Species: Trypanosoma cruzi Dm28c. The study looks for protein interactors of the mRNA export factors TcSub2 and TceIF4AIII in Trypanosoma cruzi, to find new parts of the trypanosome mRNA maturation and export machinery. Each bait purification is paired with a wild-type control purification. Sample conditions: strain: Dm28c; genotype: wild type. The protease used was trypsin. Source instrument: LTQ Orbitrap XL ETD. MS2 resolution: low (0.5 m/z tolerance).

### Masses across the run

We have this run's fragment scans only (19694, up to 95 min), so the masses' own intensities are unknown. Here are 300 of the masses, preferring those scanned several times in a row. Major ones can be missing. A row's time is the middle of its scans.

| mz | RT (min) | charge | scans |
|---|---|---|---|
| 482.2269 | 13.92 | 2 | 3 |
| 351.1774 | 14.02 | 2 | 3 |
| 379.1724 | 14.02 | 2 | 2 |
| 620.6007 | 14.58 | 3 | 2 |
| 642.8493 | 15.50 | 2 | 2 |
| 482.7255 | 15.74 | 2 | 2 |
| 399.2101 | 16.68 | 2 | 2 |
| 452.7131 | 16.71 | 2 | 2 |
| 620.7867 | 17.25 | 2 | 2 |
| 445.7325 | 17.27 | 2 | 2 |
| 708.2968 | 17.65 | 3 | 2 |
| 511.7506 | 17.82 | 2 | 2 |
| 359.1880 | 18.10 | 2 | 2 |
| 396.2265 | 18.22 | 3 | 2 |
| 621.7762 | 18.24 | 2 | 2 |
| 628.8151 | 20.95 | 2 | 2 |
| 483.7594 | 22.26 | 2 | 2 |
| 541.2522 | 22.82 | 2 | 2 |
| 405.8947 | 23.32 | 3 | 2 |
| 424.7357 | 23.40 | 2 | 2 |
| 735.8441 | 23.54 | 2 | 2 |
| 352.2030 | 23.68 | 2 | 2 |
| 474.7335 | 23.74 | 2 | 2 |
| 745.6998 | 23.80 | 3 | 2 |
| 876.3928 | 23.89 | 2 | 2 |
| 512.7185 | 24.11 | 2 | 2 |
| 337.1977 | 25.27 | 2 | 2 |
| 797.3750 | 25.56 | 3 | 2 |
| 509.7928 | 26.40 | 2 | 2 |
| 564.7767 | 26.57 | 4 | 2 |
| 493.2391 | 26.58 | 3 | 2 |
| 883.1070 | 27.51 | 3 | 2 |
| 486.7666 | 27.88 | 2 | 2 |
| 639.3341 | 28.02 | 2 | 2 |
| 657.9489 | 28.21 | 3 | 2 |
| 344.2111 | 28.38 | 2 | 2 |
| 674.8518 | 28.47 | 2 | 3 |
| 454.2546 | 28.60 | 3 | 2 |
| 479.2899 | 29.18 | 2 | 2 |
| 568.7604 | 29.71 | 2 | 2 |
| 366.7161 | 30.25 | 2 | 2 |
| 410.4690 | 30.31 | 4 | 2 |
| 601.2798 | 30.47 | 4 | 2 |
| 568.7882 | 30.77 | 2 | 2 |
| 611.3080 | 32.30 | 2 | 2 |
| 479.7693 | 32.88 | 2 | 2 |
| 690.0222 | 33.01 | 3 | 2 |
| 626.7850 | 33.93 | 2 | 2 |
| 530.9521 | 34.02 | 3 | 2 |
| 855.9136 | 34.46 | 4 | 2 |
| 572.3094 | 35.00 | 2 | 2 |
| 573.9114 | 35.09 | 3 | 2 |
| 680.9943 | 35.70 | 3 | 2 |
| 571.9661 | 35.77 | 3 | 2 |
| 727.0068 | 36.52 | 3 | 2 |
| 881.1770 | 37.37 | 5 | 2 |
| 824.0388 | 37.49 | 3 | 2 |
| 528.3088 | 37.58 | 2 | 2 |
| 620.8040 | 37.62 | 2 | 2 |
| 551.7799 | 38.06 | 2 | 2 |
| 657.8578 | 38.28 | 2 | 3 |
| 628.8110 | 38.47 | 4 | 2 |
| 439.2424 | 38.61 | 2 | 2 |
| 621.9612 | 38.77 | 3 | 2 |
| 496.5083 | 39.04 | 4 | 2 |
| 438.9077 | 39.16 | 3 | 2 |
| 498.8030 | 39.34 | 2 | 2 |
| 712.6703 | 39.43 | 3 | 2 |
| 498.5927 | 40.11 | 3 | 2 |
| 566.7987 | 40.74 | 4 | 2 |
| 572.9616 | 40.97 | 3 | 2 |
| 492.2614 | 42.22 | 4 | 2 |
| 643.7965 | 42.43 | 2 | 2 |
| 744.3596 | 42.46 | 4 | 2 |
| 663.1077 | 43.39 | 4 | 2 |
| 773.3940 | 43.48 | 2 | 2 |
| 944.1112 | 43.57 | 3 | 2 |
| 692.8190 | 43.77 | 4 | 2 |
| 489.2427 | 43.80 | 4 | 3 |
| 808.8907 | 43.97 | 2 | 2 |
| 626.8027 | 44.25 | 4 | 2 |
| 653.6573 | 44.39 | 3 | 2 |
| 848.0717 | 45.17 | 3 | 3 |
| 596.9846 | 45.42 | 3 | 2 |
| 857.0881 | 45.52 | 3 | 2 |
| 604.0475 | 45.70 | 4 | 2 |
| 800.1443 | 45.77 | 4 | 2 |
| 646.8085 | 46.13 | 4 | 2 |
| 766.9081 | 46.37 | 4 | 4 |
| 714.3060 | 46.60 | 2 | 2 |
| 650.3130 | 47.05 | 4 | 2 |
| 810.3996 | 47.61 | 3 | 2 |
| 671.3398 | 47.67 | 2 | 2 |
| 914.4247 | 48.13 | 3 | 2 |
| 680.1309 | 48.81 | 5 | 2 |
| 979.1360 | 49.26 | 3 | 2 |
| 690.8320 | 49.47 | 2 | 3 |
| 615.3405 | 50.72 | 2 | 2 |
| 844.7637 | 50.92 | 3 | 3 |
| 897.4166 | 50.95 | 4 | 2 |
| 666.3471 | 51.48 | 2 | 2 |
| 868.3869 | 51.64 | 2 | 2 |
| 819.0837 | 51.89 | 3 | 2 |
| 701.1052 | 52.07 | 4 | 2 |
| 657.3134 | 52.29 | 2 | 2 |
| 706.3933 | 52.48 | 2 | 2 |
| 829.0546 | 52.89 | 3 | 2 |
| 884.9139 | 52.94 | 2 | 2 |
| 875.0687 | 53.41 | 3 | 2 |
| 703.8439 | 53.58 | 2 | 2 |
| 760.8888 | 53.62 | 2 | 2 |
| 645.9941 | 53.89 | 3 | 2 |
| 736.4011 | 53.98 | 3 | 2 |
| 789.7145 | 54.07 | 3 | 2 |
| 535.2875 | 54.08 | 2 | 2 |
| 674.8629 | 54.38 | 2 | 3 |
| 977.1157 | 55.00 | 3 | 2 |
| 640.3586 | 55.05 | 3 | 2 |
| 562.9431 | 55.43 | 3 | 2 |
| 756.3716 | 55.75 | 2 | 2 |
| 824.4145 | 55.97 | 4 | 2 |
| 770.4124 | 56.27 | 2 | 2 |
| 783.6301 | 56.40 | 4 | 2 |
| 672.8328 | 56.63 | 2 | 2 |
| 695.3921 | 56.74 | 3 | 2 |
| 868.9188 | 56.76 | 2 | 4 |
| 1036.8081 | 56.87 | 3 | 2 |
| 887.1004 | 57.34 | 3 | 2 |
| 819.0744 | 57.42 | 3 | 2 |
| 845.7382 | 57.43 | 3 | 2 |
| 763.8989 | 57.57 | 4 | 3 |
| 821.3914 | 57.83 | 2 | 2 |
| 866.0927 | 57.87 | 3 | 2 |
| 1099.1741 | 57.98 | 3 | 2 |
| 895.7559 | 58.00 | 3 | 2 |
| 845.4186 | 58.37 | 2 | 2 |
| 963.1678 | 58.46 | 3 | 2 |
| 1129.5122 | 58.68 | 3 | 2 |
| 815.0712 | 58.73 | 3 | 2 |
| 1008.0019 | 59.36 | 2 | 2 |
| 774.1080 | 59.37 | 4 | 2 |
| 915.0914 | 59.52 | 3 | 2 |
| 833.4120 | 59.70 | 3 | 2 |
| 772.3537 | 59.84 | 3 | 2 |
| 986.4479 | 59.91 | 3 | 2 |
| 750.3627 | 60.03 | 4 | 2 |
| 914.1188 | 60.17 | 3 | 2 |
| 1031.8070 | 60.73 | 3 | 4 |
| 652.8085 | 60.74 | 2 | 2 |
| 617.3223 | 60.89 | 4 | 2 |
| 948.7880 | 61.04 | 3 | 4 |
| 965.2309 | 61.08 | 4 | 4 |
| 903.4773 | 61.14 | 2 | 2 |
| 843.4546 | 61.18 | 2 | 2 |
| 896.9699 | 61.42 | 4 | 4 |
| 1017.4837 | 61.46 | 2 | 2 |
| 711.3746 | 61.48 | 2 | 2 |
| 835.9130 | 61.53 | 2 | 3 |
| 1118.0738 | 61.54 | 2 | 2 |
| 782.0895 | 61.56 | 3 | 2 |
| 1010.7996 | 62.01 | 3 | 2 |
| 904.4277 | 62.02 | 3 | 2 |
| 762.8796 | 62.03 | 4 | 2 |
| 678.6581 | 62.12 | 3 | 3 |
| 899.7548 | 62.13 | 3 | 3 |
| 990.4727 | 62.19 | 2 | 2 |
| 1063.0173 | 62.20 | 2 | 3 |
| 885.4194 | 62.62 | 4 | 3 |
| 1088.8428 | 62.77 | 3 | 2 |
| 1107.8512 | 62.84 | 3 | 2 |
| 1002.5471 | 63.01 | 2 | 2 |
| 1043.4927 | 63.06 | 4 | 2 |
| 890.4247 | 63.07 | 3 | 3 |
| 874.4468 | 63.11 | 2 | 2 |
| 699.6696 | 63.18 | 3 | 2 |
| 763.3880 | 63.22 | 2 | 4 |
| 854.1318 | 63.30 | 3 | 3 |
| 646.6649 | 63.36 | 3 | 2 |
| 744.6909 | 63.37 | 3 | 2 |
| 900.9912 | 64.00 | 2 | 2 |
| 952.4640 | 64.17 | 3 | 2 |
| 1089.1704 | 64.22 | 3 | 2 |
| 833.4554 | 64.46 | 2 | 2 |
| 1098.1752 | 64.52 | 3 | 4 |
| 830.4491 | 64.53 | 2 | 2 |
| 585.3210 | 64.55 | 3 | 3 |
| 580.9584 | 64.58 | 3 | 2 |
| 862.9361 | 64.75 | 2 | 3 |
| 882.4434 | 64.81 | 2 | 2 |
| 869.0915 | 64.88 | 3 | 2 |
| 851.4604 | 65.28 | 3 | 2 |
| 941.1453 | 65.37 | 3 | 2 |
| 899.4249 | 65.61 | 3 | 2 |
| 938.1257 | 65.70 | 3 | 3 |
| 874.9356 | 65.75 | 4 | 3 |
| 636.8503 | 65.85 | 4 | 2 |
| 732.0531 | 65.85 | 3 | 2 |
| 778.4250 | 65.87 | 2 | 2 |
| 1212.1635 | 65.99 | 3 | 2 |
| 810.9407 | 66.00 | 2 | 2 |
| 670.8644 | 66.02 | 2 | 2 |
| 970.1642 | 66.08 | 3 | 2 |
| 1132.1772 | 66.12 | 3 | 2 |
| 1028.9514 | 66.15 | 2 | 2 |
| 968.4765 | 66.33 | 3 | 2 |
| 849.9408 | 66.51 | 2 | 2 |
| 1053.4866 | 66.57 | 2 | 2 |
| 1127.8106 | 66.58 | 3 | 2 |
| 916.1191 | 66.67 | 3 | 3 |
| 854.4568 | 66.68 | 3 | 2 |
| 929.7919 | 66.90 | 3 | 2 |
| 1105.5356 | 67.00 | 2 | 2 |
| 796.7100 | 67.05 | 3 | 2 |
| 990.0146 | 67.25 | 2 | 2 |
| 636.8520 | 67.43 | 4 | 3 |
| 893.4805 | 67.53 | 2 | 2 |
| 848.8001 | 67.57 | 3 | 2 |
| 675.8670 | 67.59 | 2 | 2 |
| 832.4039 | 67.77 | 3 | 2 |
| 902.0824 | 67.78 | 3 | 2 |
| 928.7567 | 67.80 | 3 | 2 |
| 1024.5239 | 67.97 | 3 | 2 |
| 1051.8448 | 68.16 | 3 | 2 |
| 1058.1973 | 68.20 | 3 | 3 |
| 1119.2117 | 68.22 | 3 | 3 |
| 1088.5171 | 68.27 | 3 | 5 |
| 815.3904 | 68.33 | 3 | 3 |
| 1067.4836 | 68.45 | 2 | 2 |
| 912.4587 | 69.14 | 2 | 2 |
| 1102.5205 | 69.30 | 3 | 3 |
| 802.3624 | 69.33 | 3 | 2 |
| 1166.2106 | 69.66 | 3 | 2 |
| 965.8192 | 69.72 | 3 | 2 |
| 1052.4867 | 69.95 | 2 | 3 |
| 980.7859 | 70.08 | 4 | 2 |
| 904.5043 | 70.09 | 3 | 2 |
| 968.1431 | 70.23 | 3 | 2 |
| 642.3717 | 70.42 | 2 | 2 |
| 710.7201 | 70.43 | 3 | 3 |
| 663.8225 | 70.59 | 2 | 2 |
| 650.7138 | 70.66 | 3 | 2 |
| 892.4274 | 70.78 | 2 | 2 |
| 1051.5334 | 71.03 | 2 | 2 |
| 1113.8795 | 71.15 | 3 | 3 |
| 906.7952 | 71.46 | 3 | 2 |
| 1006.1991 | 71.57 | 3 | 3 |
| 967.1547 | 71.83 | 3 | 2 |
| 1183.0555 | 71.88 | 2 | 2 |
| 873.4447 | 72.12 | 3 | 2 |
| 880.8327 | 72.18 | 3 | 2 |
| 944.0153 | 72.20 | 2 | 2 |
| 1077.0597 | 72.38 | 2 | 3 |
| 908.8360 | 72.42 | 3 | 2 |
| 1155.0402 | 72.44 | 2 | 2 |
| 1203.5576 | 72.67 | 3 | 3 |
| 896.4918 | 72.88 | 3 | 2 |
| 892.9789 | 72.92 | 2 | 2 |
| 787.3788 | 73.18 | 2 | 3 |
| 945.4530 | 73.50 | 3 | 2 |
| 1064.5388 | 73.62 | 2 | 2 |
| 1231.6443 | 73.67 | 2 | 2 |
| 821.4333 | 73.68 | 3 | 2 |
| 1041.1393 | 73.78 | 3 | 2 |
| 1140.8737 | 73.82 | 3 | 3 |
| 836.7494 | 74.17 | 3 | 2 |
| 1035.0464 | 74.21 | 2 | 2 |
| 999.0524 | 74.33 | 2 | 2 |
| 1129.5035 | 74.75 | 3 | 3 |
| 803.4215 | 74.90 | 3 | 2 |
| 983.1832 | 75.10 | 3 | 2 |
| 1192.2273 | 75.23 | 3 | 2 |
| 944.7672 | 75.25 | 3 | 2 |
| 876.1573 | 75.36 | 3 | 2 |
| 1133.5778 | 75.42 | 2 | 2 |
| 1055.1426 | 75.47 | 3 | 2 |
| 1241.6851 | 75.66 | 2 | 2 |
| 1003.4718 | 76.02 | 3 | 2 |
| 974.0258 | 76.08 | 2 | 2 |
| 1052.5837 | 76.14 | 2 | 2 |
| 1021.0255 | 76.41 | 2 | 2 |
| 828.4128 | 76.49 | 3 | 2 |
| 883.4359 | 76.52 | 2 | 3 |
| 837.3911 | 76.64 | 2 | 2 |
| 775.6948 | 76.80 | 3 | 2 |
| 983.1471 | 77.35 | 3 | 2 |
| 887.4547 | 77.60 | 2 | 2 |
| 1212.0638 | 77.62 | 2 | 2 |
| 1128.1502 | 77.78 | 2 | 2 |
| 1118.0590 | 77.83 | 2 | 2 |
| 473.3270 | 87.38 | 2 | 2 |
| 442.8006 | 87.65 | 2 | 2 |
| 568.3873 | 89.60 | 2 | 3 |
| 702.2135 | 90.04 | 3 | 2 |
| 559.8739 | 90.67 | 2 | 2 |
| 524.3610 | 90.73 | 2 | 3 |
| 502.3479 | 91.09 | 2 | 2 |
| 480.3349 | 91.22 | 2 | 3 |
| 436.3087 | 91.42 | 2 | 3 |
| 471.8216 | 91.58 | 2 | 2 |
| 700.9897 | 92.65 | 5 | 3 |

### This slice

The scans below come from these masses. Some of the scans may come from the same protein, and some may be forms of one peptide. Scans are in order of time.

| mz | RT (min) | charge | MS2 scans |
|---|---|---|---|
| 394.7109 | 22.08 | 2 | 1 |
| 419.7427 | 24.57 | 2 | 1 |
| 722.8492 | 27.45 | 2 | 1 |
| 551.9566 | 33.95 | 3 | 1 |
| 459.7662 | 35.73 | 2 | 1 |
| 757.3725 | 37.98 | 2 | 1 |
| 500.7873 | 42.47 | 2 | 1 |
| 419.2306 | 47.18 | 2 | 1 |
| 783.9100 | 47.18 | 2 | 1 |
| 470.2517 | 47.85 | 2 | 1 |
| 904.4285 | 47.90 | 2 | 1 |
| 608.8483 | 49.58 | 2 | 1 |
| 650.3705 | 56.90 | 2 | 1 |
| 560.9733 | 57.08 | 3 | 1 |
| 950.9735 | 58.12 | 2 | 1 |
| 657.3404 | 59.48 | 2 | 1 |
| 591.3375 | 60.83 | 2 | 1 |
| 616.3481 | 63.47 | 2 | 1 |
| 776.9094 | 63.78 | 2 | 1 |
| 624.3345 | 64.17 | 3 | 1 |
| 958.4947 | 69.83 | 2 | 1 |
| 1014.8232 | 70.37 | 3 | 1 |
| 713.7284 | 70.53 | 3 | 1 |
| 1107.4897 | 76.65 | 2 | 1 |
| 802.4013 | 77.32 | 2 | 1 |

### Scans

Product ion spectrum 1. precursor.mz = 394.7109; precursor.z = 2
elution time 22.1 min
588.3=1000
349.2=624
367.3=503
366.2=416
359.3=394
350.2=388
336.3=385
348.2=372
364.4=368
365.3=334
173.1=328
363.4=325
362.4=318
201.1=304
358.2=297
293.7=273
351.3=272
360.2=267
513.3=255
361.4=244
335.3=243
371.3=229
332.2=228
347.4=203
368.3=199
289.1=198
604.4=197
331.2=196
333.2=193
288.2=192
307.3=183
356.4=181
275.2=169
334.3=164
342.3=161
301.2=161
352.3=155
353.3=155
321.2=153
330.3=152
Best match: TVSAPEGK, outside chance
From: DNA topoisomerase (TCDM_04626, V5BG04), if the peptide is right
Fragment annotation:
588.3=1000 y6
349.2=624 none
367.3=503 none
366.2=416 none
359.3=394 b4
350.2=388 none
336.3=385 none
348.2=372 none
364.4=368 none
365.3=334 none
173.1=328 a2
363.4=325 none
362.4=318 none
201.1=304 b2
358.2=297 none
293.7=273 none
351.3=272 none
360.2=267 none
513.3=255 none
361.4=244 none
335.3=243 none
371.3=229 none
332.2=228 none
347.4=203 none
368.3=199 none
289.1=198 none
604.4=197 none
331.2=196 none
333.2=193 none
288.2=192 b3
307.3=183 none
356.4=181 none
275.2=169 none
334.3=164 none
342.3=161 none
301.2=161 none
352.3=155 none
353.3=155 none
321.2=153 none
330.3=152 none

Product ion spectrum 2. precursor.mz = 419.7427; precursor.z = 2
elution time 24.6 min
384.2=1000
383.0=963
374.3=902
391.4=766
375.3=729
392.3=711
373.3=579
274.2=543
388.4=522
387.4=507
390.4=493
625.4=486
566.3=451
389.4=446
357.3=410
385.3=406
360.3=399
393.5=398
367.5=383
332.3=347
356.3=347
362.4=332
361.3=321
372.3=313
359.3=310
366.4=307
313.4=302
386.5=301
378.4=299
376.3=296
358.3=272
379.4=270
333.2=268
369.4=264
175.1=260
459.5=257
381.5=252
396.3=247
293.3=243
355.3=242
Best match: unidentified

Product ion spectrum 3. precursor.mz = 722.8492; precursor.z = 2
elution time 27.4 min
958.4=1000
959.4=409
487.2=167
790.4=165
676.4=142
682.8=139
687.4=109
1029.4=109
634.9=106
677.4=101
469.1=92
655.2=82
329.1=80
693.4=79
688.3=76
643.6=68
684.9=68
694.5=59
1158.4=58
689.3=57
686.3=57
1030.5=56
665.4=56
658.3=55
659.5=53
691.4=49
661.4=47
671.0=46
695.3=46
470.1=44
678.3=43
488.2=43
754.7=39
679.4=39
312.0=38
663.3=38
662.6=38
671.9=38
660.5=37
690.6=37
Best match: SAQEAPAPADATSTK, secure
From: Transmembrane protein (TCDM_14196, V5B239)
Fragment annotation:
958.4=1000 y10
959.4=409 y10 13C
487.2=167 b5
790.4=165 y8
676.4=142 y7-NH3
682.8=139 none
687.4=109 none
1029.4=109 y11
634.9=106 y13-H2O²⁺
677.4=101 none
469.1=92 b5-H2O
655.2=82 b7
329.1=80 none
693.4=79 y7
688.3=76 none
643.6=68 none
684.9=68 none
694.5=59 none
1158.4=58 y12
689.3=57 none
686.3=57 none
1030.5=56 y11 13C
665.4=56 none
658.3=55 none
659.5=53 none
691.4=49 none
661.4=47 none
671.0=46 none
695.3=46 none
470.1=44 none
678.3=43 none
488.2=43 b5 13C
754.7=39 none
679.4=39 none
312.0=38 none
663.3=38 none
662.6=38 none
671.9=38 none
660.5=37 none
690.6=37 none

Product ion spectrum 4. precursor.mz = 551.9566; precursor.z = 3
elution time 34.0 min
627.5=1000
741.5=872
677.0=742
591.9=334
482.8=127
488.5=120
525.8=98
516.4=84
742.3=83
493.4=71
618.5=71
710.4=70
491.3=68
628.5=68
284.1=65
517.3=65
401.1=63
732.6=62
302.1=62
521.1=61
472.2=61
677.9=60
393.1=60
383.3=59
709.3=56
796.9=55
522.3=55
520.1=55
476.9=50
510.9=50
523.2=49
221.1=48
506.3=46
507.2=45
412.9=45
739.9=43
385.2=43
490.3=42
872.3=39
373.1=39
Best match: ATEVANSSLASTHPIR, secure
From: 14-3-3 protein (TCDM_07580, V5B9L7)
Fragment annotation:
627.5=1000 y12²⁺
741.5=872 y14²⁺
677.0=742 y13²⁺
591.9=334 y11²⁺
482.8=127 none
488.5=120 none
525.8=98 y10-H2O²⁺
516.4=84 b11²⁺
742.3=83 none
493.4=71 none
618.5=71 none
710.4=70 y6
491.3=68 y9²⁺
628.5=68 none
284.1=65 b3-H2O
517.3=65 none
401.1=63 b4
732.6=62 none
302.1=62 b3
521.1=61 none
472.2=61 b5
677.9=60 none
393.1=60 none
383.3=59 none
709.3=56 none
796.9=55 none
522.3=55 none
520.1=55 none
476.9=50 none
510.9=50 none
523.2=49 none
221.1=48 none
506.3=46 none
507.2=45 none
412.9=45 none
739.9=43 none
385.2=43 y3
490.3=42 none
872.3=39 none
373.1=39 none

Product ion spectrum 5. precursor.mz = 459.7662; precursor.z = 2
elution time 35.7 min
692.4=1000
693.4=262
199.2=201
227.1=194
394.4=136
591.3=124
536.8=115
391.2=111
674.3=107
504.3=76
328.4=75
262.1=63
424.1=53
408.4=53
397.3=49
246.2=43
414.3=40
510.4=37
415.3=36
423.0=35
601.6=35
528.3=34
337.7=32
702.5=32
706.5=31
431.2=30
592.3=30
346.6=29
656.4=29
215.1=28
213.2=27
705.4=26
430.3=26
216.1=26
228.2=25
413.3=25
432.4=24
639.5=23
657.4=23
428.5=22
Best match: IITSIESR, secure
From: 14-3-3 protein (TCDM_07580, V5B9L7)
Fragment annotation:
692.4=1000 y6
693.4=262 y6 13C
199.2=201 a2
227.1=194 b2
394.4=136 y7-H2O²⁺
591.3=124 y5
536.8=115 none
391.2=111 y3
674.3=107 y6-H2O
504.3=76 y4
328.4=75 b3
262.1=63 none
424.1=53 none
408.4=53 none
397.3=49 b4-H2O
246.2=43 none
414.3=40 none
510.4=37 b5-H2O
415.3=36 b4
423.0=35 none
601.6=35 none
528.3=34 b5
337.7=32 none
702.5=32 none
706.5=31 none
431.2=30 none
592.3=30 y5 13C
346.6=29 none
656.4=29 none
215.1=28 none
213.2=27 none
705.4=26 none
430.3=26 none
216.1=26 none
228.2=25 none
413.3=25 none
432.4=24 none
639.5=23 none
657.4=23 b6
428.5=22 none

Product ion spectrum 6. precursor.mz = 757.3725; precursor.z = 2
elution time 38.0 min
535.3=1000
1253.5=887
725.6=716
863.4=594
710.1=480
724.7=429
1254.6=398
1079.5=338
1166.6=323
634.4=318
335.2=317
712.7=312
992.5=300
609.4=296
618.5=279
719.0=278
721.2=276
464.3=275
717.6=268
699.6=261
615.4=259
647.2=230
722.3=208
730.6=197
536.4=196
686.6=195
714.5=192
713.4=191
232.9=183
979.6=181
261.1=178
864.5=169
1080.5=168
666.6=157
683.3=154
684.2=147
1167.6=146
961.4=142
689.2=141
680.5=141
Best match: LFSSSEQTVAESTK, secure
From: Transmembrane protein (TCDM_14196, V5B239)
Fragment annotation:
535.3=1000 y5
1253.5=887 y12
725.6=716 none
863.4=594 y8
710.1=480 none
724.7=429 none
1254.6=398 y12 13C
1079.5=338 y10
1166.6=323 y11
634.4=318 y6
335.2=317 y3
712.7=312 none
992.5=300 y9
609.4=296 none
618.5=279 y12-H2O²⁺
719.0=278 none
721.2=276 none
464.3=275 y4
717.6=268 none
699.6=261 none
615.4=259 none
647.2=230 none
722.3=208 none
730.6=197 none
536.4=196 y5 13C
686.6=195 none
714.5=192 none
713.4=191 none
232.9=183 none
979.6=181 none
261.1=178 b2
864.5=169 y8 13C
1080.5=168 y10 13C
666.6=157 none
683.3=154 none
684.2=147 none
1167.6=146 y11 13C
961.4=142 b9-H2O
689.2=141 none
680.5=141 none

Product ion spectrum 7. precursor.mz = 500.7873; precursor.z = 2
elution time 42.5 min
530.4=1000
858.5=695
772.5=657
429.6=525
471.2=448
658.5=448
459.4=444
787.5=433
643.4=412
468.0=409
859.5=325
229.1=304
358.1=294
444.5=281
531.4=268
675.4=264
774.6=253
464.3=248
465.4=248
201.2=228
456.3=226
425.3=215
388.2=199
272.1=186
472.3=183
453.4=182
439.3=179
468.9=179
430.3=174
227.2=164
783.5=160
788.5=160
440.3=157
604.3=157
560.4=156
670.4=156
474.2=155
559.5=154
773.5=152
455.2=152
Best match: LDELAAAVAK, secure
From: Transmembrane protein (TCDM_14196, V5B239)
Fragment annotation:
530.4=1000 y6
858.5=695 none
772.5=657 y8
429.6=525 none
471.2=448 b4
658.5=448 none
459.4=444 y5
787.5=433 none
643.4=412 y7
468.0=409 none
859.5=325 none
229.1=304 b2
358.1=294 b3
444.5=281 y9²⁺
531.4=268 y6 13C
675.4=264 none
774.6=253 none
464.3=248 none
465.4=248 none
201.2=228 a2 or y2-NH3
456.3=226 none
425.3=215 none
388.2=199 y4
272.1=186 none
472.3=183 b4 13C
453.4=182 none
439.3=179 none
468.9=179 none
430.3=174 none
227.2=164 none
783.5=160 b8
788.5=160 none
440.3=157 none
604.3=157 none
560.4=156 none
670.4=156 none
474.2=155 none
559.5=154 none
773.5=152 y8 13C
455.2=152 none

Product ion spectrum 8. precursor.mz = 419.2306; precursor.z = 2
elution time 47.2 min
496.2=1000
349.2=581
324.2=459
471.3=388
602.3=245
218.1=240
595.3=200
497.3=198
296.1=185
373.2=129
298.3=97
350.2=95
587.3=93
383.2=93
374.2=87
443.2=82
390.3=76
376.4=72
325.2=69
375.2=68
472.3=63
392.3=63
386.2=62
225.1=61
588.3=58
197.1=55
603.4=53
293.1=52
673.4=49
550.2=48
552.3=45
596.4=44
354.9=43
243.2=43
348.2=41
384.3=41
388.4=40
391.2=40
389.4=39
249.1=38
Best match: ELVFMAK, secure
From: 14-3-3 protein (TCDM_07580, V5B9L7)
Fragment annotation:
496.2=1000 y4
349.2=581 y3
324.2=459 b3-H2O
471.3=388 b4-H2O
602.3=245 b5-H2O
218.1=240 y2
595.3=200 y5
497.3=198 y4 13C
296.1=185 none
373.2=129 none
298.3=97 y5²⁺
350.2=95 y3 13C
587.3=93 none
383.2=93 none
374.2=87 none
443.2=82 none
390.3=76 none
376.4=72 none
325.2=69 none
375.2=68 none
472.3=63 b4-H2O 13C
392.3=63 none
386.2=62 none
225.1=61 b2-H2O
588.3=58 none
197.1=55 none
603.4=53 b5-H2O 13C
293.1=52 none
673.4=49 b6-H2O
550.2=48 none
552.3=45 none
596.4=44 y5 13C
354.9=43 none
243.2=43 b2
348.2=41 none
384.3=41 none
388.4=40 none
391.2=40 none
389.4=39 none
249.1=38 none

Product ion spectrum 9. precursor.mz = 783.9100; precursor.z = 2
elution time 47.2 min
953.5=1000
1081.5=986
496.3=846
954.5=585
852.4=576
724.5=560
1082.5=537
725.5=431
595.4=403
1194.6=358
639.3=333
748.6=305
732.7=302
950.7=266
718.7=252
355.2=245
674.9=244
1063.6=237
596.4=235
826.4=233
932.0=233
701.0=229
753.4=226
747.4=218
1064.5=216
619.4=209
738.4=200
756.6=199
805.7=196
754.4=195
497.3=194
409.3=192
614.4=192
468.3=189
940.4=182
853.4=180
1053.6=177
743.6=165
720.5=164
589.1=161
Best match: LSATLQTQEVSFSR, secure
From: Transmembrane protein (TCDM_14196, V5B239)
Fragment annotation:
953.5=1000 y8
1081.5=986 y9
496.3=846 y4
954.5=585 y8 13C
852.4=576 y7
724.5=560 y6
1082.5=537 y9 13C
725.5=431 none
595.4=403 y5
1194.6=358 y10
639.3=333 none
748.6=305 none
732.7=302 none
950.7=266 none
718.7=252 none
355.2=245 b4-H2O
674.9=244 y12-H2O²⁺
1063.6=237 y9-H2O
596.4=235 none
826.4=233 b8-NH3
932.0=233 none
701.0=229 none
753.4=226 none
747.4=218 none
1064.5=216 none
619.4=209 none
738.4=200 none
756.6=199 none
805.7=196 none
754.4=195 none
497.3=194 y4 13C
409.3=192 y3
614.4=192 b6
468.3=189 b5-H2O
940.4=182 none
853.4=180 y7 13C
1053.6=177 b10-H2O
743.6=165 none
720.5=164 none
589.1=161 none

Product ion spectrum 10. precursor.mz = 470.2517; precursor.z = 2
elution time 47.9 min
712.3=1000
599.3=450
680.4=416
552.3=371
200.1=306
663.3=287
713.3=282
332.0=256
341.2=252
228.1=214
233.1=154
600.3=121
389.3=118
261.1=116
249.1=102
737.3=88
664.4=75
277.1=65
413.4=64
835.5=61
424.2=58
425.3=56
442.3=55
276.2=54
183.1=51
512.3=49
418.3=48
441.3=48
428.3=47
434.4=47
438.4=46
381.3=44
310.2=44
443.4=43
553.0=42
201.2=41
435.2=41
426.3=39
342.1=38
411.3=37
Best match: NLLSMAYK, secure
From: 14-3-3 protein (TCDM_07580, V5B9L7)
Fragment annotation:
712.3=1000 y6
599.3=450 y5
680.4=416 none
552.3=371 none
200.1=306 a2
663.3=287 none
713.3=282 y6 13C
332.0=256 none
341.2=252 b3
228.1=214 b2
233.1=154 none
600.3=121 y5 13C
389.3=118 none
261.1=116 none
249.1=102 none
737.3=88 none
664.4=75 none
277.1=65 none
413.4=64 y7²⁺
835.5=61 none
424.2=58 none
425.3=56 none
442.3=55 none
276.2=54 none
183.1=51 none
512.3=49 y4
418.3=48 none
441.3=48 none
428.3=47 b4
434.4=47 none
438.4=46 none
381.3=44 y3
310.2=44 y2
443.4=43 none
553.0=42 none
201.2=41 none
435.2=41 none
426.3=39 none
342.1=38 none
411.3=37 b4-NH3

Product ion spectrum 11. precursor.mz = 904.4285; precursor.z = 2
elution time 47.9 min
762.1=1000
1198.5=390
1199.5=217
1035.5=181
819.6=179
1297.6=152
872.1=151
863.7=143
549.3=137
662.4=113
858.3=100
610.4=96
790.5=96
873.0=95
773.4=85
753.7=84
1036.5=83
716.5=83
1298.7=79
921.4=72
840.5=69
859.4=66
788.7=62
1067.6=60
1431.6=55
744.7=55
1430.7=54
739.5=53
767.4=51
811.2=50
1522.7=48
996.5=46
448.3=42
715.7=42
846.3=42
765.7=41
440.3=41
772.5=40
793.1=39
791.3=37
Best match: AVDPQVYNMQITGDEK, secure
From: 26S protease regulatory subunit (TCDM_00379, V5BSS5)
Fragment annotation:
762.1=1000 y13²⁺
1198.5=390 y10
1199.5=217 y10 13C
1035.5=181 y9
819.6=179 y14²⁺
1297.6=152 y11
872.1=151 none
863.7=143 none
549.3=137 y5
662.4=113 y6
858.3=100 none
610.4=96 b6
790.5=96 y7
873.0=95 none
773.4=85 b7
753.7=84 none
1036.5=83 y9 13C
716.5=83 none
1298.7=79 y11 13C
921.4=72 y8
840.5=69 none
859.4=66 none
788.7=62 none
1067.6=60 none
1431.6=55 none
744.7=55 none
1430.7=54 none
739.5=53 none
767.4=51 none
811.2=50 none
1522.7=48 y13
996.5=46 none
448.3=42 y4
715.7=42 none
846.3=42 none
765.7=41 none
440.3=41 none
772.5=40 y7-H2O
793.1=39 none
791.3=37 y7 13C

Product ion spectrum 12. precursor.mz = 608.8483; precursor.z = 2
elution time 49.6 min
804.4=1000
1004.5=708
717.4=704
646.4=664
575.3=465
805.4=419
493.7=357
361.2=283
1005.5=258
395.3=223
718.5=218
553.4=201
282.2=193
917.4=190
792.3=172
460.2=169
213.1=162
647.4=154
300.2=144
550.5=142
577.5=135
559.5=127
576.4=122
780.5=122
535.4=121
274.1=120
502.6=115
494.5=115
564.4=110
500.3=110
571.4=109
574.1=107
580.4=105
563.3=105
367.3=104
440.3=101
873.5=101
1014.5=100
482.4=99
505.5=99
Best match: VLSLSAADVSVR, secure
From: Transmembrane protein (TCDM_14196, V5B239)
Fragment annotation:
804.4=1000 y8
1004.5=708 y10
717.4=704 y7
646.4=664 y6
575.3=465 y5
805.4=419 y8 13C
493.7=357 y10-H2O²⁺
361.2=283 y3
1005.5=258 y10 13C
395.3=223 b4-H2O
718.5=218 y7 13C
553.4=201 b6-H2O
282.2=193 b3-H2O
917.4=190 y9
792.3=172 none
460.2=169 y4
213.1=162 b2
647.4=154 y6 13C
300.2=144 b3
550.5=142 none
577.5=135 none
559.5=127 y11²⁺
576.4=122 y5 13C
780.5=122 none
535.4=121 none
274.1=120 y2
502.6=115 none
494.5=115 none
564.4=110 none
500.3=110 b5
571.4=109 b6
574.1=107 none
580.4=105 none
563.3=105 none
367.3=104 none
440.3=101 none
873.5=101 none
1014.5=100 none
482.4=99 b5-H2O
505.5=99 none

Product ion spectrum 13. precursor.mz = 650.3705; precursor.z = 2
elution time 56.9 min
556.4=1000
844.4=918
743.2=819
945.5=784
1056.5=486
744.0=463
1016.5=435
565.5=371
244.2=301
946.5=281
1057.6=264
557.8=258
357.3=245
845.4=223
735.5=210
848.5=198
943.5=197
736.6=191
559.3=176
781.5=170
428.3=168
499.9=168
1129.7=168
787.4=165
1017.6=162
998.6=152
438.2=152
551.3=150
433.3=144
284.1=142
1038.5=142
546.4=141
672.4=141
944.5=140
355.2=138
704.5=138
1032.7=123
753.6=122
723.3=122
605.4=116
Best match: VALATGDLMALPK, secure
From: DNA topoisomerase (TCDM_04626, V5BG04)
Fragment annotation:
556.4=1000 y11-H2O²⁺
844.4=918 y8
743.2=819 none
945.5=784 y9
1056.5=486 b11
744.0=463 none
1016.5=435 y10
565.5=371 y11²⁺
244.2=301 y2
946.5=281 y9 13C
1057.6=264 b11 13C
557.8=258 none
357.3=245 y3
845.4=223 y8 13C
735.5=210 none
848.5=198 none
943.5=197 b10
736.6=191 none
559.3=176 y5
781.5=170 none
428.3=168 y4
499.9=168 y10-H2O²⁺
1129.7=168 y11
787.4=165 y7
1017.6=162 y10 13C
998.6=152 y10-H2O
438.2=152 b5-H2O
551.3=150 none
433.3=144 none
284.1=142 b3
1038.5=142 b11-H2O
546.4=141 none
672.4=141 y6
944.5=140 b10 13C
355.2=138 b4
704.5=138 none
1032.7=123 none
753.6=122 none
723.3=122 b8-H2O
605.4=116 none

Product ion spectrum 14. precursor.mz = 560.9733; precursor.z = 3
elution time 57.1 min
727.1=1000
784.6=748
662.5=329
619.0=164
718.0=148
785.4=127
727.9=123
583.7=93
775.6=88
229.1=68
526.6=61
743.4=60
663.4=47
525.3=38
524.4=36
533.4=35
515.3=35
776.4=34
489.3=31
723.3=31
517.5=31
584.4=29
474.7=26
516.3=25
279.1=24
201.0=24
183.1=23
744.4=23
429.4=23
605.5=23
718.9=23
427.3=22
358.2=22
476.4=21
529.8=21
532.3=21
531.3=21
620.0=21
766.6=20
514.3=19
Best match: IDESALTDIYATIKK, secure
From: DNA topoisomerase (TCDM_04626, V5BG04)
Fragment annotation:
727.1=1000 y13²⁺
784.6=748 y14²⁺
662.5=329 y12²⁺
619.0=164 y11²⁺
718.0=148 y13-H2O²⁺
785.4=127 none
727.9=123 none
583.7=93 y10²⁺
775.6=88 y14-H2O²⁺
229.1=68 b2
526.6=61 none
743.4=60 none
663.4=47 none
525.3=38 none
524.4=36 none
533.4=35 none
515.3=35 none
776.4=34 none
489.3=31 y4
723.3=31 y6
517.5=31 none
584.4=29 none
474.7=26 none
516.3=25 none
279.1=24 none
201.0=24 a2
183.1=23 none
744.4=23 none
429.4=23 none
605.5=23 none
718.9=23 none
427.3=22 none
358.2=22 b3
476.4=21 y8²⁺
529.8=21 none
532.3=21 none
531.3=21 none
620.0=21 none
766.6=20 none
514.3=19 none

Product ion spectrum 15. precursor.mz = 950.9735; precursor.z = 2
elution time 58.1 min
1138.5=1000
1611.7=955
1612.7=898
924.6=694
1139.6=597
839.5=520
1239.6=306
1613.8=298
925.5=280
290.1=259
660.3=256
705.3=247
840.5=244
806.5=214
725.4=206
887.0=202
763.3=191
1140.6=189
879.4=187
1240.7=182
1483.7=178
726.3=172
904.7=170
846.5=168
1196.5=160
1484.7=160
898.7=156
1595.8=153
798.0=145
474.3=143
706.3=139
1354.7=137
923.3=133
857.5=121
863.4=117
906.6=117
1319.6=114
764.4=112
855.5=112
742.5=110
Best match: LLRDNLNLWTDEQPSS, secure
From: 14-3-3 protein (TCDM_07580, V5B9L7)
Fragment annotation:
1138.5=1000 b9
1611.7=955 b13
1612.7=898 b13 13C
924.6=694 a8
1139.6=597 b9 13C
839.5=520 b7
1239.6=306 b10
1613.8=298 none
925.5=280 none
290.1=259 y3
660.3=256 none
705.3=247 none
840.5=244 b7 13C
806.5=214 b13²⁺
725.4=206 b6
887.0=202 none
763.3=191 y7
1140.6=189 none
879.4=187 none
1240.7=182 b10 13C
1483.7=178 b12
726.3=172 none
904.7=170 none
846.5=168 none
1196.5=160 none
1484.7=160 b12 13C
898.7=156 b15²⁺
1595.8=153 none
798.0=145 none
474.3=143 none
706.3=139 none
1354.7=137 b11
923.3=133 none
857.5=121 none
863.4=117 none
906.6=117 none
1319.6=114 none
764.4=112 y7 13C
855.5=112 none
742.5=110 b12²⁺

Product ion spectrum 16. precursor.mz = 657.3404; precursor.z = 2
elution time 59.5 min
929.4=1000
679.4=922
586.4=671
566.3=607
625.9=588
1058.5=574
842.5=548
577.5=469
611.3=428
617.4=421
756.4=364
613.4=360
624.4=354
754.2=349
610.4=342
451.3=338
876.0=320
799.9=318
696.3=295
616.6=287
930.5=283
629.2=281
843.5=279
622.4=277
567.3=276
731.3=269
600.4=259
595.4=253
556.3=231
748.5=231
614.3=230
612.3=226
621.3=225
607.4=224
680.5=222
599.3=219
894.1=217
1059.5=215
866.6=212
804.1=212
Best match: AAIESYIDYLR, secure
From: 4-oxalocrotonate decarboxylase (TCDM_08459, V5BC65)
Fragment annotation:
929.4=1000 y7
679.4=922 y5
586.4=671 y9²⁺
566.3=607 y4
625.9=588 none
1058.5=574 y8
842.5=548 y6
577.5=469 none
611.3=428 none
617.4=421 none
756.4=364 none
613.4=360 none
624.4=354 none
754.2=349 none
610.4=342 none
451.3=338 y3
876.0=320 none
799.9=318 none
696.3=295 none
616.6=287 none
930.5=283 y7 13C
629.2=281 none
843.5=279 y6 13C
622.4=277 none
567.3=276 y4 13C
731.3=269 none
600.4=259 none
595.4=253 none
556.3=231 none
748.5=231 b7
614.3=230 none
612.3=226 none
621.3=225 none
607.4=224 none
680.5=222 y5 13C
599.3=219 none
894.1=217 none
1059.5=215 y8 13C
866.6=212 none
804.1=212 none

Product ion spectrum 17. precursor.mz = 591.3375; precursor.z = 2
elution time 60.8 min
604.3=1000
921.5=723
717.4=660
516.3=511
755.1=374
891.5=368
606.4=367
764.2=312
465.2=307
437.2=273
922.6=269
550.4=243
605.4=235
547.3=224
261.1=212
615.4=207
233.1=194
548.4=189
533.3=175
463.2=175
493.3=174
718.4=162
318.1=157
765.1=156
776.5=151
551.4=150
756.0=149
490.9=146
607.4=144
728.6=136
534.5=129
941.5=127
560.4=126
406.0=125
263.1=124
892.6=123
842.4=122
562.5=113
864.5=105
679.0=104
Best match: IFGFLGSSVVR, secure
From: DNA topoisomerase (TCDM_04626, V5BG04)
Fragment annotation:
604.3=1000 y6
921.5=723 y9
717.4=660 y7
516.3=511 none
755.1=374 none
891.5=368 none
606.4=367 none
764.2=312 none
465.2=307 b4
437.2=273 a4
922.6=269 y9 13C
550.4=243 a5
605.4=235 y6 13C
547.3=224 y5
261.1=212 b2
615.4=207 none
233.1=194 a2
548.4=189 none
533.3=175 none
463.2=175 none
493.3=174 none
718.4=162 y7 13C
318.1=157 b3
765.1=156 none
776.5=151 none
551.4=150 none
756.0=149 none
490.9=146 none
607.4=144 none
728.6=136 none
534.5=129 none
941.5=127 none
560.4=126 b5-H2O
406.0=125 none
263.1=124 none
892.6=123 none
842.4=122 none
562.5=113 none
864.5=105 y8
679.0=104 none

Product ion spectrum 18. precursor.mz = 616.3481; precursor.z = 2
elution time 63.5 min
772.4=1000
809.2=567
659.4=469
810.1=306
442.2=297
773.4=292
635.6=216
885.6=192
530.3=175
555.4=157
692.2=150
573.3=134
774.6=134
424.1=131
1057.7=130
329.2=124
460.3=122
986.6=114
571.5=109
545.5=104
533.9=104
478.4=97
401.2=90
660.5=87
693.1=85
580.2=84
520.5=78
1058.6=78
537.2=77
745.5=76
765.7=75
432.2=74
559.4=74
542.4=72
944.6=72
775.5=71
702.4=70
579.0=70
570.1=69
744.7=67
Best match: SSATIIEEILR, secure
From: Transmembrane protein (TCDM_14196, V5B239)
Fragment annotation:
772.4=1000 y6
809.2=567 none
659.4=469 y5
810.1=306 none
442.2=297 b5-H2O
773.4=292 y6 13C
635.6=216 none
885.6=192 y7
530.3=175 y4
555.4=157 b6-H2O
692.2=150 none
573.3=134 b6
774.6=134 none
424.1=131 none
1057.7=130 y9
329.2=124 b4-H2O
460.3=122 b5
986.6=114 y8
571.5=109 none
545.5=104 none
533.9=104 none
478.4=97 none
401.2=90 y3
660.5=87 y5 13C
693.1=85 none
580.2=84 none
520.5=78 y9-H2O²⁺
1058.6=78 y9 13C
537.2=77 none
745.5=76 none
765.7=75 none
432.2=74 none
559.4=74 none
542.4=72 none
944.6=72 b9
775.5=71 none
702.4=70 b7
579.0=70 none
570.1=69 none
744.7=67 none

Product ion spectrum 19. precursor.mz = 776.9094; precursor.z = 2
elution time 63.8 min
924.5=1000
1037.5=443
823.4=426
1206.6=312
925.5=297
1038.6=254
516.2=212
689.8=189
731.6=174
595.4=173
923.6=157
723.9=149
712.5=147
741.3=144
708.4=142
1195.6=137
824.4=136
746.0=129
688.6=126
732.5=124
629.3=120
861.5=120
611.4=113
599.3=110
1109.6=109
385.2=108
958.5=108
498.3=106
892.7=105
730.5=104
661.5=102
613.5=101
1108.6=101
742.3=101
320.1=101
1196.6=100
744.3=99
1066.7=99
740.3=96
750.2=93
Best match: IDESALTDIYATIK, secure
From: DNA topoisomerase (TCDM_04626, V5BG04)
Fragment annotation:
924.5=1000 y8
1037.5=443 y9
823.4=426 y7
1206.6=312 none
925.5=297 y8 13C
1038.6=254 y9 13C
516.2=212 b5
689.8=189 none
731.6=174 none
595.4=173 y5
923.6=157 none
723.9=149 none
712.5=147 none
741.3=144 none
708.4=142 y6
1195.6=137 y11
824.4=136 y7 13C
746.0=129 none
688.6=126 none
732.5=124 none
629.3=120 b6
861.5=120 none
611.4=113 b6-H2O
599.3=110 none
1109.6=109 none
385.2=108 none
958.5=108 b9
498.3=106 none
892.7=105 none
730.5=104 none
661.5=102 none
613.5=101 none
1108.6=101 y10
742.3=101 none
320.1=101 none
1196.6=100 y11 13C
744.3=99 none
1066.7=99 none
740.3=96 none
750.2=93 none

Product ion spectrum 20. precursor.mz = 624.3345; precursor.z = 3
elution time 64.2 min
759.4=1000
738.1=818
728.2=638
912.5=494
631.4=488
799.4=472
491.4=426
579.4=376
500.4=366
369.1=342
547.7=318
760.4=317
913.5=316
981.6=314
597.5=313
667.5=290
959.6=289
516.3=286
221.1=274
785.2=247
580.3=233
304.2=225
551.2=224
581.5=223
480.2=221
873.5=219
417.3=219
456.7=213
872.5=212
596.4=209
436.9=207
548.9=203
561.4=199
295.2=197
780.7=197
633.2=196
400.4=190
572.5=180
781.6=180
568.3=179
Best match: TQQEQLAISLQDVLER, secure
From: Transmembrane protein (TCDM_14196, V5B239)
Fragment annotation:
759.4=1000 y6
738.1=818 none
728.2=638 b13²⁺
912.5=494 b8
631.4=488 y5
799.4=472 b7
491.4=426 b9-H2O²⁺
579.4=376 none
500.4=366 b9²⁺
369.1=342 none
547.7=318 none
760.4=317 y6 13C
913.5=316 b8 13C
981.6=314 none
597.5=313 none
667.5=290 none
959.6=289 y8
516.3=286 y4
221.1=274 none
785.2=247 none
580.3=233 none
304.2=225 y2
551.2=224 none
581.5=223 none
480.2=221 y8²⁺
873.5=219 none
417.3=219 y3
456.7=213 b8²⁺
872.5=212 y7
596.4=209 none
436.9=207 y7²⁺
548.9=203 none
561.4=199 none
295.2=197 none
780.7=197 none
633.2=196 none
400.4=190 b7²⁺ or y3-NH3
572.5=180 y10²⁺
781.6=180 none
568.3=179 none

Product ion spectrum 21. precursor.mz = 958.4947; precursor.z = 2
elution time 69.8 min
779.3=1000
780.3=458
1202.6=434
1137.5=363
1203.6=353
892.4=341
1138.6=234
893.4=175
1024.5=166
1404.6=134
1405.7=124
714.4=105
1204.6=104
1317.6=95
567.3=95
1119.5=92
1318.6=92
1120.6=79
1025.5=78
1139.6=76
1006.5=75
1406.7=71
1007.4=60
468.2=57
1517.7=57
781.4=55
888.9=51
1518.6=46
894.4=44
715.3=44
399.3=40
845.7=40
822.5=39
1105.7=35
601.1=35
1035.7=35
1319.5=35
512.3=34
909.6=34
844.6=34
Best match: VEGLLSDPNVIPDWSFK, secure
From: DNA topoisomerase (TCDM_04626, V5BG04)
Fragment annotation:
779.3=1000 y6
780.3=458 y6 13C
1202.6=434 y10
1137.5=363 b11
1203.6=353 y10 13C
892.4=341 y7
1138.6=234 b11 13C
893.4=175 y7 13C
1024.5=166 b10
1404.6=134 y12
1405.7=124 y12 13C
714.4=105 b7
1204.6=104 none
1317.6=95 y11
567.3=95 y4
1119.5=92 b11-H2O
1318.6=92 y11 13C
1120.6=79 none
1025.5=78 b10 13C
1139.6=76 none
1006.5=75 b10-H2O
1406.7=71 none
1007.4=60 none
468.2=57 none
1517.7=57 none
781.4=55 none
888.9=51 none
1518.6=46 none
894.4=44 none
715.3=44 b7 13C
399.3=40 b4
845.7=40 none
822.5=39 none
1105.7=35 none
601.1=35 none
1035.7=35 none
1319.5=35 none
512.3=34 b5
909.6=34 none
844.6=34 y15²⁺

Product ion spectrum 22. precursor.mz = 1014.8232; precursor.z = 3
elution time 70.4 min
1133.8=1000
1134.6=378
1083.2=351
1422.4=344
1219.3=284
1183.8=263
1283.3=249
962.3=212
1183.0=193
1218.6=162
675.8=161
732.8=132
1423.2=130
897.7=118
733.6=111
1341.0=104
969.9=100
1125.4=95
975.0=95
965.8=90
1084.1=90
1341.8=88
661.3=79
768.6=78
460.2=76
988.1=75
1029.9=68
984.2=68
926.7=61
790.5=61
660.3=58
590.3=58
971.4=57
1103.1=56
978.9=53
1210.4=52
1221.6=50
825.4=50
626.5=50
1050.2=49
Best match: QAYDEAVTELETLDDEAYRESNLIVR, probable
From: 14-3-3 protein (TCDM_07580, V5B9L7)
Fragment annotation:
1133.8=1000 y19²⁺
1134.6=378 none
1083.2=351 y18²⁺
1422.4=344 y24²⁺
1219.3=284 none
1183.8=263 none
1283.3=249 y22²⁺
962.3=212 y16²⁺
1183.0=193 y20²⁺
1218.6=162 y21²⁺
675.8=161 b12²⁺ or y11²⁺
732.8=132 y12²⁺ or b13²⁺
1423.2=130 none
897.7=118 y15²⁺
733.6=111 none
1341.0=104 y23²⁺
969.9=100 none
1125.4=95 none
975.0=95 none
965.8=90 none
1084.1=90 none
1341.8=88 none
661.3=79 b6-NH3
768.6=78 none
460.2=76 b4-H2O
988.1=75 none
1029.9=68 none
984.2=68 none
926.7=61 none
790.5=61 none
660.3=58 b6-H2O
590.3=58 b5-NH3
971.4=57 none
1103.1=56 none
978.9=53 none
1210.4=52 none
1221.6=50 a11
825.4=50 none
626.5=50 none
1050.2=49 none

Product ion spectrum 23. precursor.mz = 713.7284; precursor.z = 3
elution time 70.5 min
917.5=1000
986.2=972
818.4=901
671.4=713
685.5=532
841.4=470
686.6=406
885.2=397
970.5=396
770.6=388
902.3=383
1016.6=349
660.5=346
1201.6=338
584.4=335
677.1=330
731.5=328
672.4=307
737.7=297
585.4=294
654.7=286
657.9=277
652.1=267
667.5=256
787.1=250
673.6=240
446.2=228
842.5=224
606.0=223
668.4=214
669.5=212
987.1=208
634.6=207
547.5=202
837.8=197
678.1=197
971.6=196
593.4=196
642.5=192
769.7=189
Best match: PAPAFTKEDLVEAVSAVLGPK, probable
From: Transmembrane protein (TCDM_14196, V5B239)
Fragment annotation:
917.5=1000 none
986.2=972 y19²⁺
818.4=901 none
671.4=713 y7
685.5=532 b13²⁺
841.4=470 y9
686.6=406 none
885.2=397 none
970.5=396 y10
770.6=388 y8
902.3=383 y17²⁺
1016.6=349 none
660.5=346 none
1201.6=338 none
584.4=335 y6
677.1=330 none
731.5=328 none
672.4=307 y7 13C
737.7=297 none
585.4=294 none
654.7=286 none
657.9=277 y19³⁺
652.1=267 none
667.5=256 none
787.1=250 none
673.6=240 none
446.2=228 none
842.5=224 none
606.0=223 none
668.4=214 none
669.5=212 none
987.1=208 none
634.6=207 none
547.5=202 none
837.8=197 none
678.1=197 none
971.6=196 y10 13C
593.4=196 none
642.5=192 none
769.7=189 b15-H2O²⁺ or y15-NH3²⁺

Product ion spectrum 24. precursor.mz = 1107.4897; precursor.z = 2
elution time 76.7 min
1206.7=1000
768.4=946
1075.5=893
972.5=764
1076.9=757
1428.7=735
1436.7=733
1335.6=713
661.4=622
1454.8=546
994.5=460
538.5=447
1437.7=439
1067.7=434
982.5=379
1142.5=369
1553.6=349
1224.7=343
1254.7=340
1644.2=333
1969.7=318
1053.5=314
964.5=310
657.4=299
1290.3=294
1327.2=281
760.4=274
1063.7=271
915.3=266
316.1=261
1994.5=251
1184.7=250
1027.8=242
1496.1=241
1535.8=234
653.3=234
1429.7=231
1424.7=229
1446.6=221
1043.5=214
Best match: [-17.0265]-QAYDEAVTELETLDDEAYR, probable
From: 14-3-3 protein (TCDM_07580, V5B9L7)
Fragment annotation:
1206.7=1000 none
768.4=946 y6
1075.5=893 none
972.5=764 b9-H2O
1076.9=757 none
1428.7=735 b13-H2O
1436.7=733 none
1335.6=713 none
661.4=622 b6
1454.8=546 y12
994.5=460 none
538.5=447 y4
1437.7=439 none
1067.7=434 none
982.5=379 y8
1142.5=369 none
1553.6=349 y13
1224.7=343 y10
1254.7=340 none
1644.2=333 none
1969.7=318 none
1053.5=314 none
964.5=310 none
657.4=299 none
1290.3=294 none
1327.2=281 none
760.4=274 b7
1063.7=271 none
915.3=266 none
316.1=261 none
1994.5=251 none
1184.7=250 none
1027.8=242 none
1496.1=241 none
1535.8=234 y13-H2O
653.3=234 y5
1429.7=231 b13-H2O 13C
1424.7=229 none
1446.6=221 b13
1043.5=214 none

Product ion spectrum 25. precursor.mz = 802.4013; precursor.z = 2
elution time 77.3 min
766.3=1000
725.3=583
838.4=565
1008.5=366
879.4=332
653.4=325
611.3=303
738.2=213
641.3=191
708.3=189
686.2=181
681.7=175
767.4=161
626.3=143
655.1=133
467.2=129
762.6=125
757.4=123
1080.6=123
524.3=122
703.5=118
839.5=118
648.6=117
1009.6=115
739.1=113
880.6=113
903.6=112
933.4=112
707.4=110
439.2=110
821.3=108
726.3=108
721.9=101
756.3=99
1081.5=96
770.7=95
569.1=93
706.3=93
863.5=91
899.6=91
Best match: [-17.0265]-QLELEGLLNSYGER, secure
From: Transmembrane protein (TCDM_14196, V5B239)
Fragment annotation:
766.3=1000 b7
725.3=583 y6
838.4=565 y7
1008.5=366 y9
879.4=332 b8
653.4=325 b6
611.3=303 y5
738.2=213 none
641.3=191 none
708.3=189 y6-NH3
686.2=181 none
681.7=175 none
767.4=161 b7 13C
626.3=143 none
655.1=133 none
467.2=129 b4
762.6=125 none
757.4=123 none
1080.6=123 b10
524.3=122 y4
703.5=118 none
839.5=118 y7 13C
648.6=117 none
1009.6=115 y9 13C
739.1=113 none
880.6=113 b8 13C
903.6=112 none
933.4=112 none
707.4=110 y6-H2O
439.2=110 a4
821.3=108 y7-NH3
726.3=108 y6 13C
721.9=101 none
756.3=99 none
1081.5=96 b10 13C
770.7=95 none
569.1=93 none
706.3=93 none
863.5=91 none
899.6=91 none

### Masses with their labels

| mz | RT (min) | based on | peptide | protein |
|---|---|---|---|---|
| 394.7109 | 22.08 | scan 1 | TVSAPEGK (only a guess) | DNA topoisomerase (V5BG04), if the peptide is right |
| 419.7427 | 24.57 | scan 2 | unknown | - |
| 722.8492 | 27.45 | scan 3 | SAQEAPAPADATSTK | Transmembrane protein (V5B239) |
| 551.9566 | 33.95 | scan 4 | ATEVANSSLASTHPIR | 14-3-3 protein (V5B9L7) |
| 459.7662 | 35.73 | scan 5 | IITSIESR | 14-3-3 protein (V5B9L7) |
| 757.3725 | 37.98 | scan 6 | LFSSSEQTVAESTK | Transmembrane protein (V5B239) |
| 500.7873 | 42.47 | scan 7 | LDELAAAVAK | Transmembrane protein (V5B239) |
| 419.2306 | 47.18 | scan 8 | ELVFMAK | 14-3-3 protein (V5B9L7) |
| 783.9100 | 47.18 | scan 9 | LSATLQTQEVSFSR | Transmembrane protein (V5B239) |
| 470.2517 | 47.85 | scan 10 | NLLSMAYK | 14-3-3 protein (V5B9L7) |
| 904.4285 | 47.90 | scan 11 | AVDPQVYNMQITGDEK | 26S protease regulatory subunit (V5BSS5) |
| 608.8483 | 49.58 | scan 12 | VLSLSAADVSVR | Transmembrane protein (V5B239) |
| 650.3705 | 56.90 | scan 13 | VALATGDLMALPK | DNA topoisomerase (V5BG04) |
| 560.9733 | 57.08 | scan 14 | IDESALTDIYATIKK | DNA topoisomerase (V5BG04) |
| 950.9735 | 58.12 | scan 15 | LLRDNLNLWTDEQPSS | 14-3-3 protein (V5B9L7) |
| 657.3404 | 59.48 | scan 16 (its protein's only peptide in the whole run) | AAIESYIDYLR | 4-oxalocrotonate decarboxylase (V5BC65) (rests on one peptide) |
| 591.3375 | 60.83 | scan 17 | IFGFLGSSVVR | DNA topoisomerase (V5BG04) |
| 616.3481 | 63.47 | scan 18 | SSATIIEEILR | Transmembrane protein (V5B239) |
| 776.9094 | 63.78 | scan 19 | IDESALTDIYATIK | DNA topoisomerase (V5BG04) |
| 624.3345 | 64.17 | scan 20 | TQQEQLAISLQDVLER | Transmembrane protein (V5B239) |
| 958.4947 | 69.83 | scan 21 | VEGLLSDPNVIPDWSFK | DNA topoisomerase (V5BG04) |
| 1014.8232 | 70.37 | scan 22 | QAYDEAVTELETLDDEAYRESNLIVR | 14-3-3 protein (V5B9L7) |
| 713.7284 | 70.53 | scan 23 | PAPAFTKEDLVEAVSAVLGPK | Transmembrane protein (V5B239) |
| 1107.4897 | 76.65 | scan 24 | [-17.0265]-QAYDEAVTELETLDDEAYR | 14-3-3 protein (V5B9L7) |
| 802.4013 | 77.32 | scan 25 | [-17.0265]-QLELEGLLNSYGER | Transmembrane protein (V5B239) |

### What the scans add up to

- Scans 3, 6, 7, 9, 12, 18, 20, 23 and 25: 9 peptides of Transmembrane protein (TCDM_14196, V5B239). These scans cover residues 72-83, 160-173, 263-278, 340-353, 512-542, 953-967, 1108-1121 and 1255-1265 of its 1382 residues.
- Scans 4, 5, 8, 10, 15, 22 and 24: 7 peptides of 14-3-3 protein (TCDM_07580, V5B9L7). These scans cover residues 33-39, 70-77, 89-96, 179-194 and 221-262 of its 262 residues.
- Scans 13, 14, 17, 19 and 21: 5 peptides of DNA topoisomerase (TCDM_04626, V5BG04). These scans cover residues 24-40, 202-212, 366-380 and 746-758 of its 820 residues. Scan 1 may belong here too.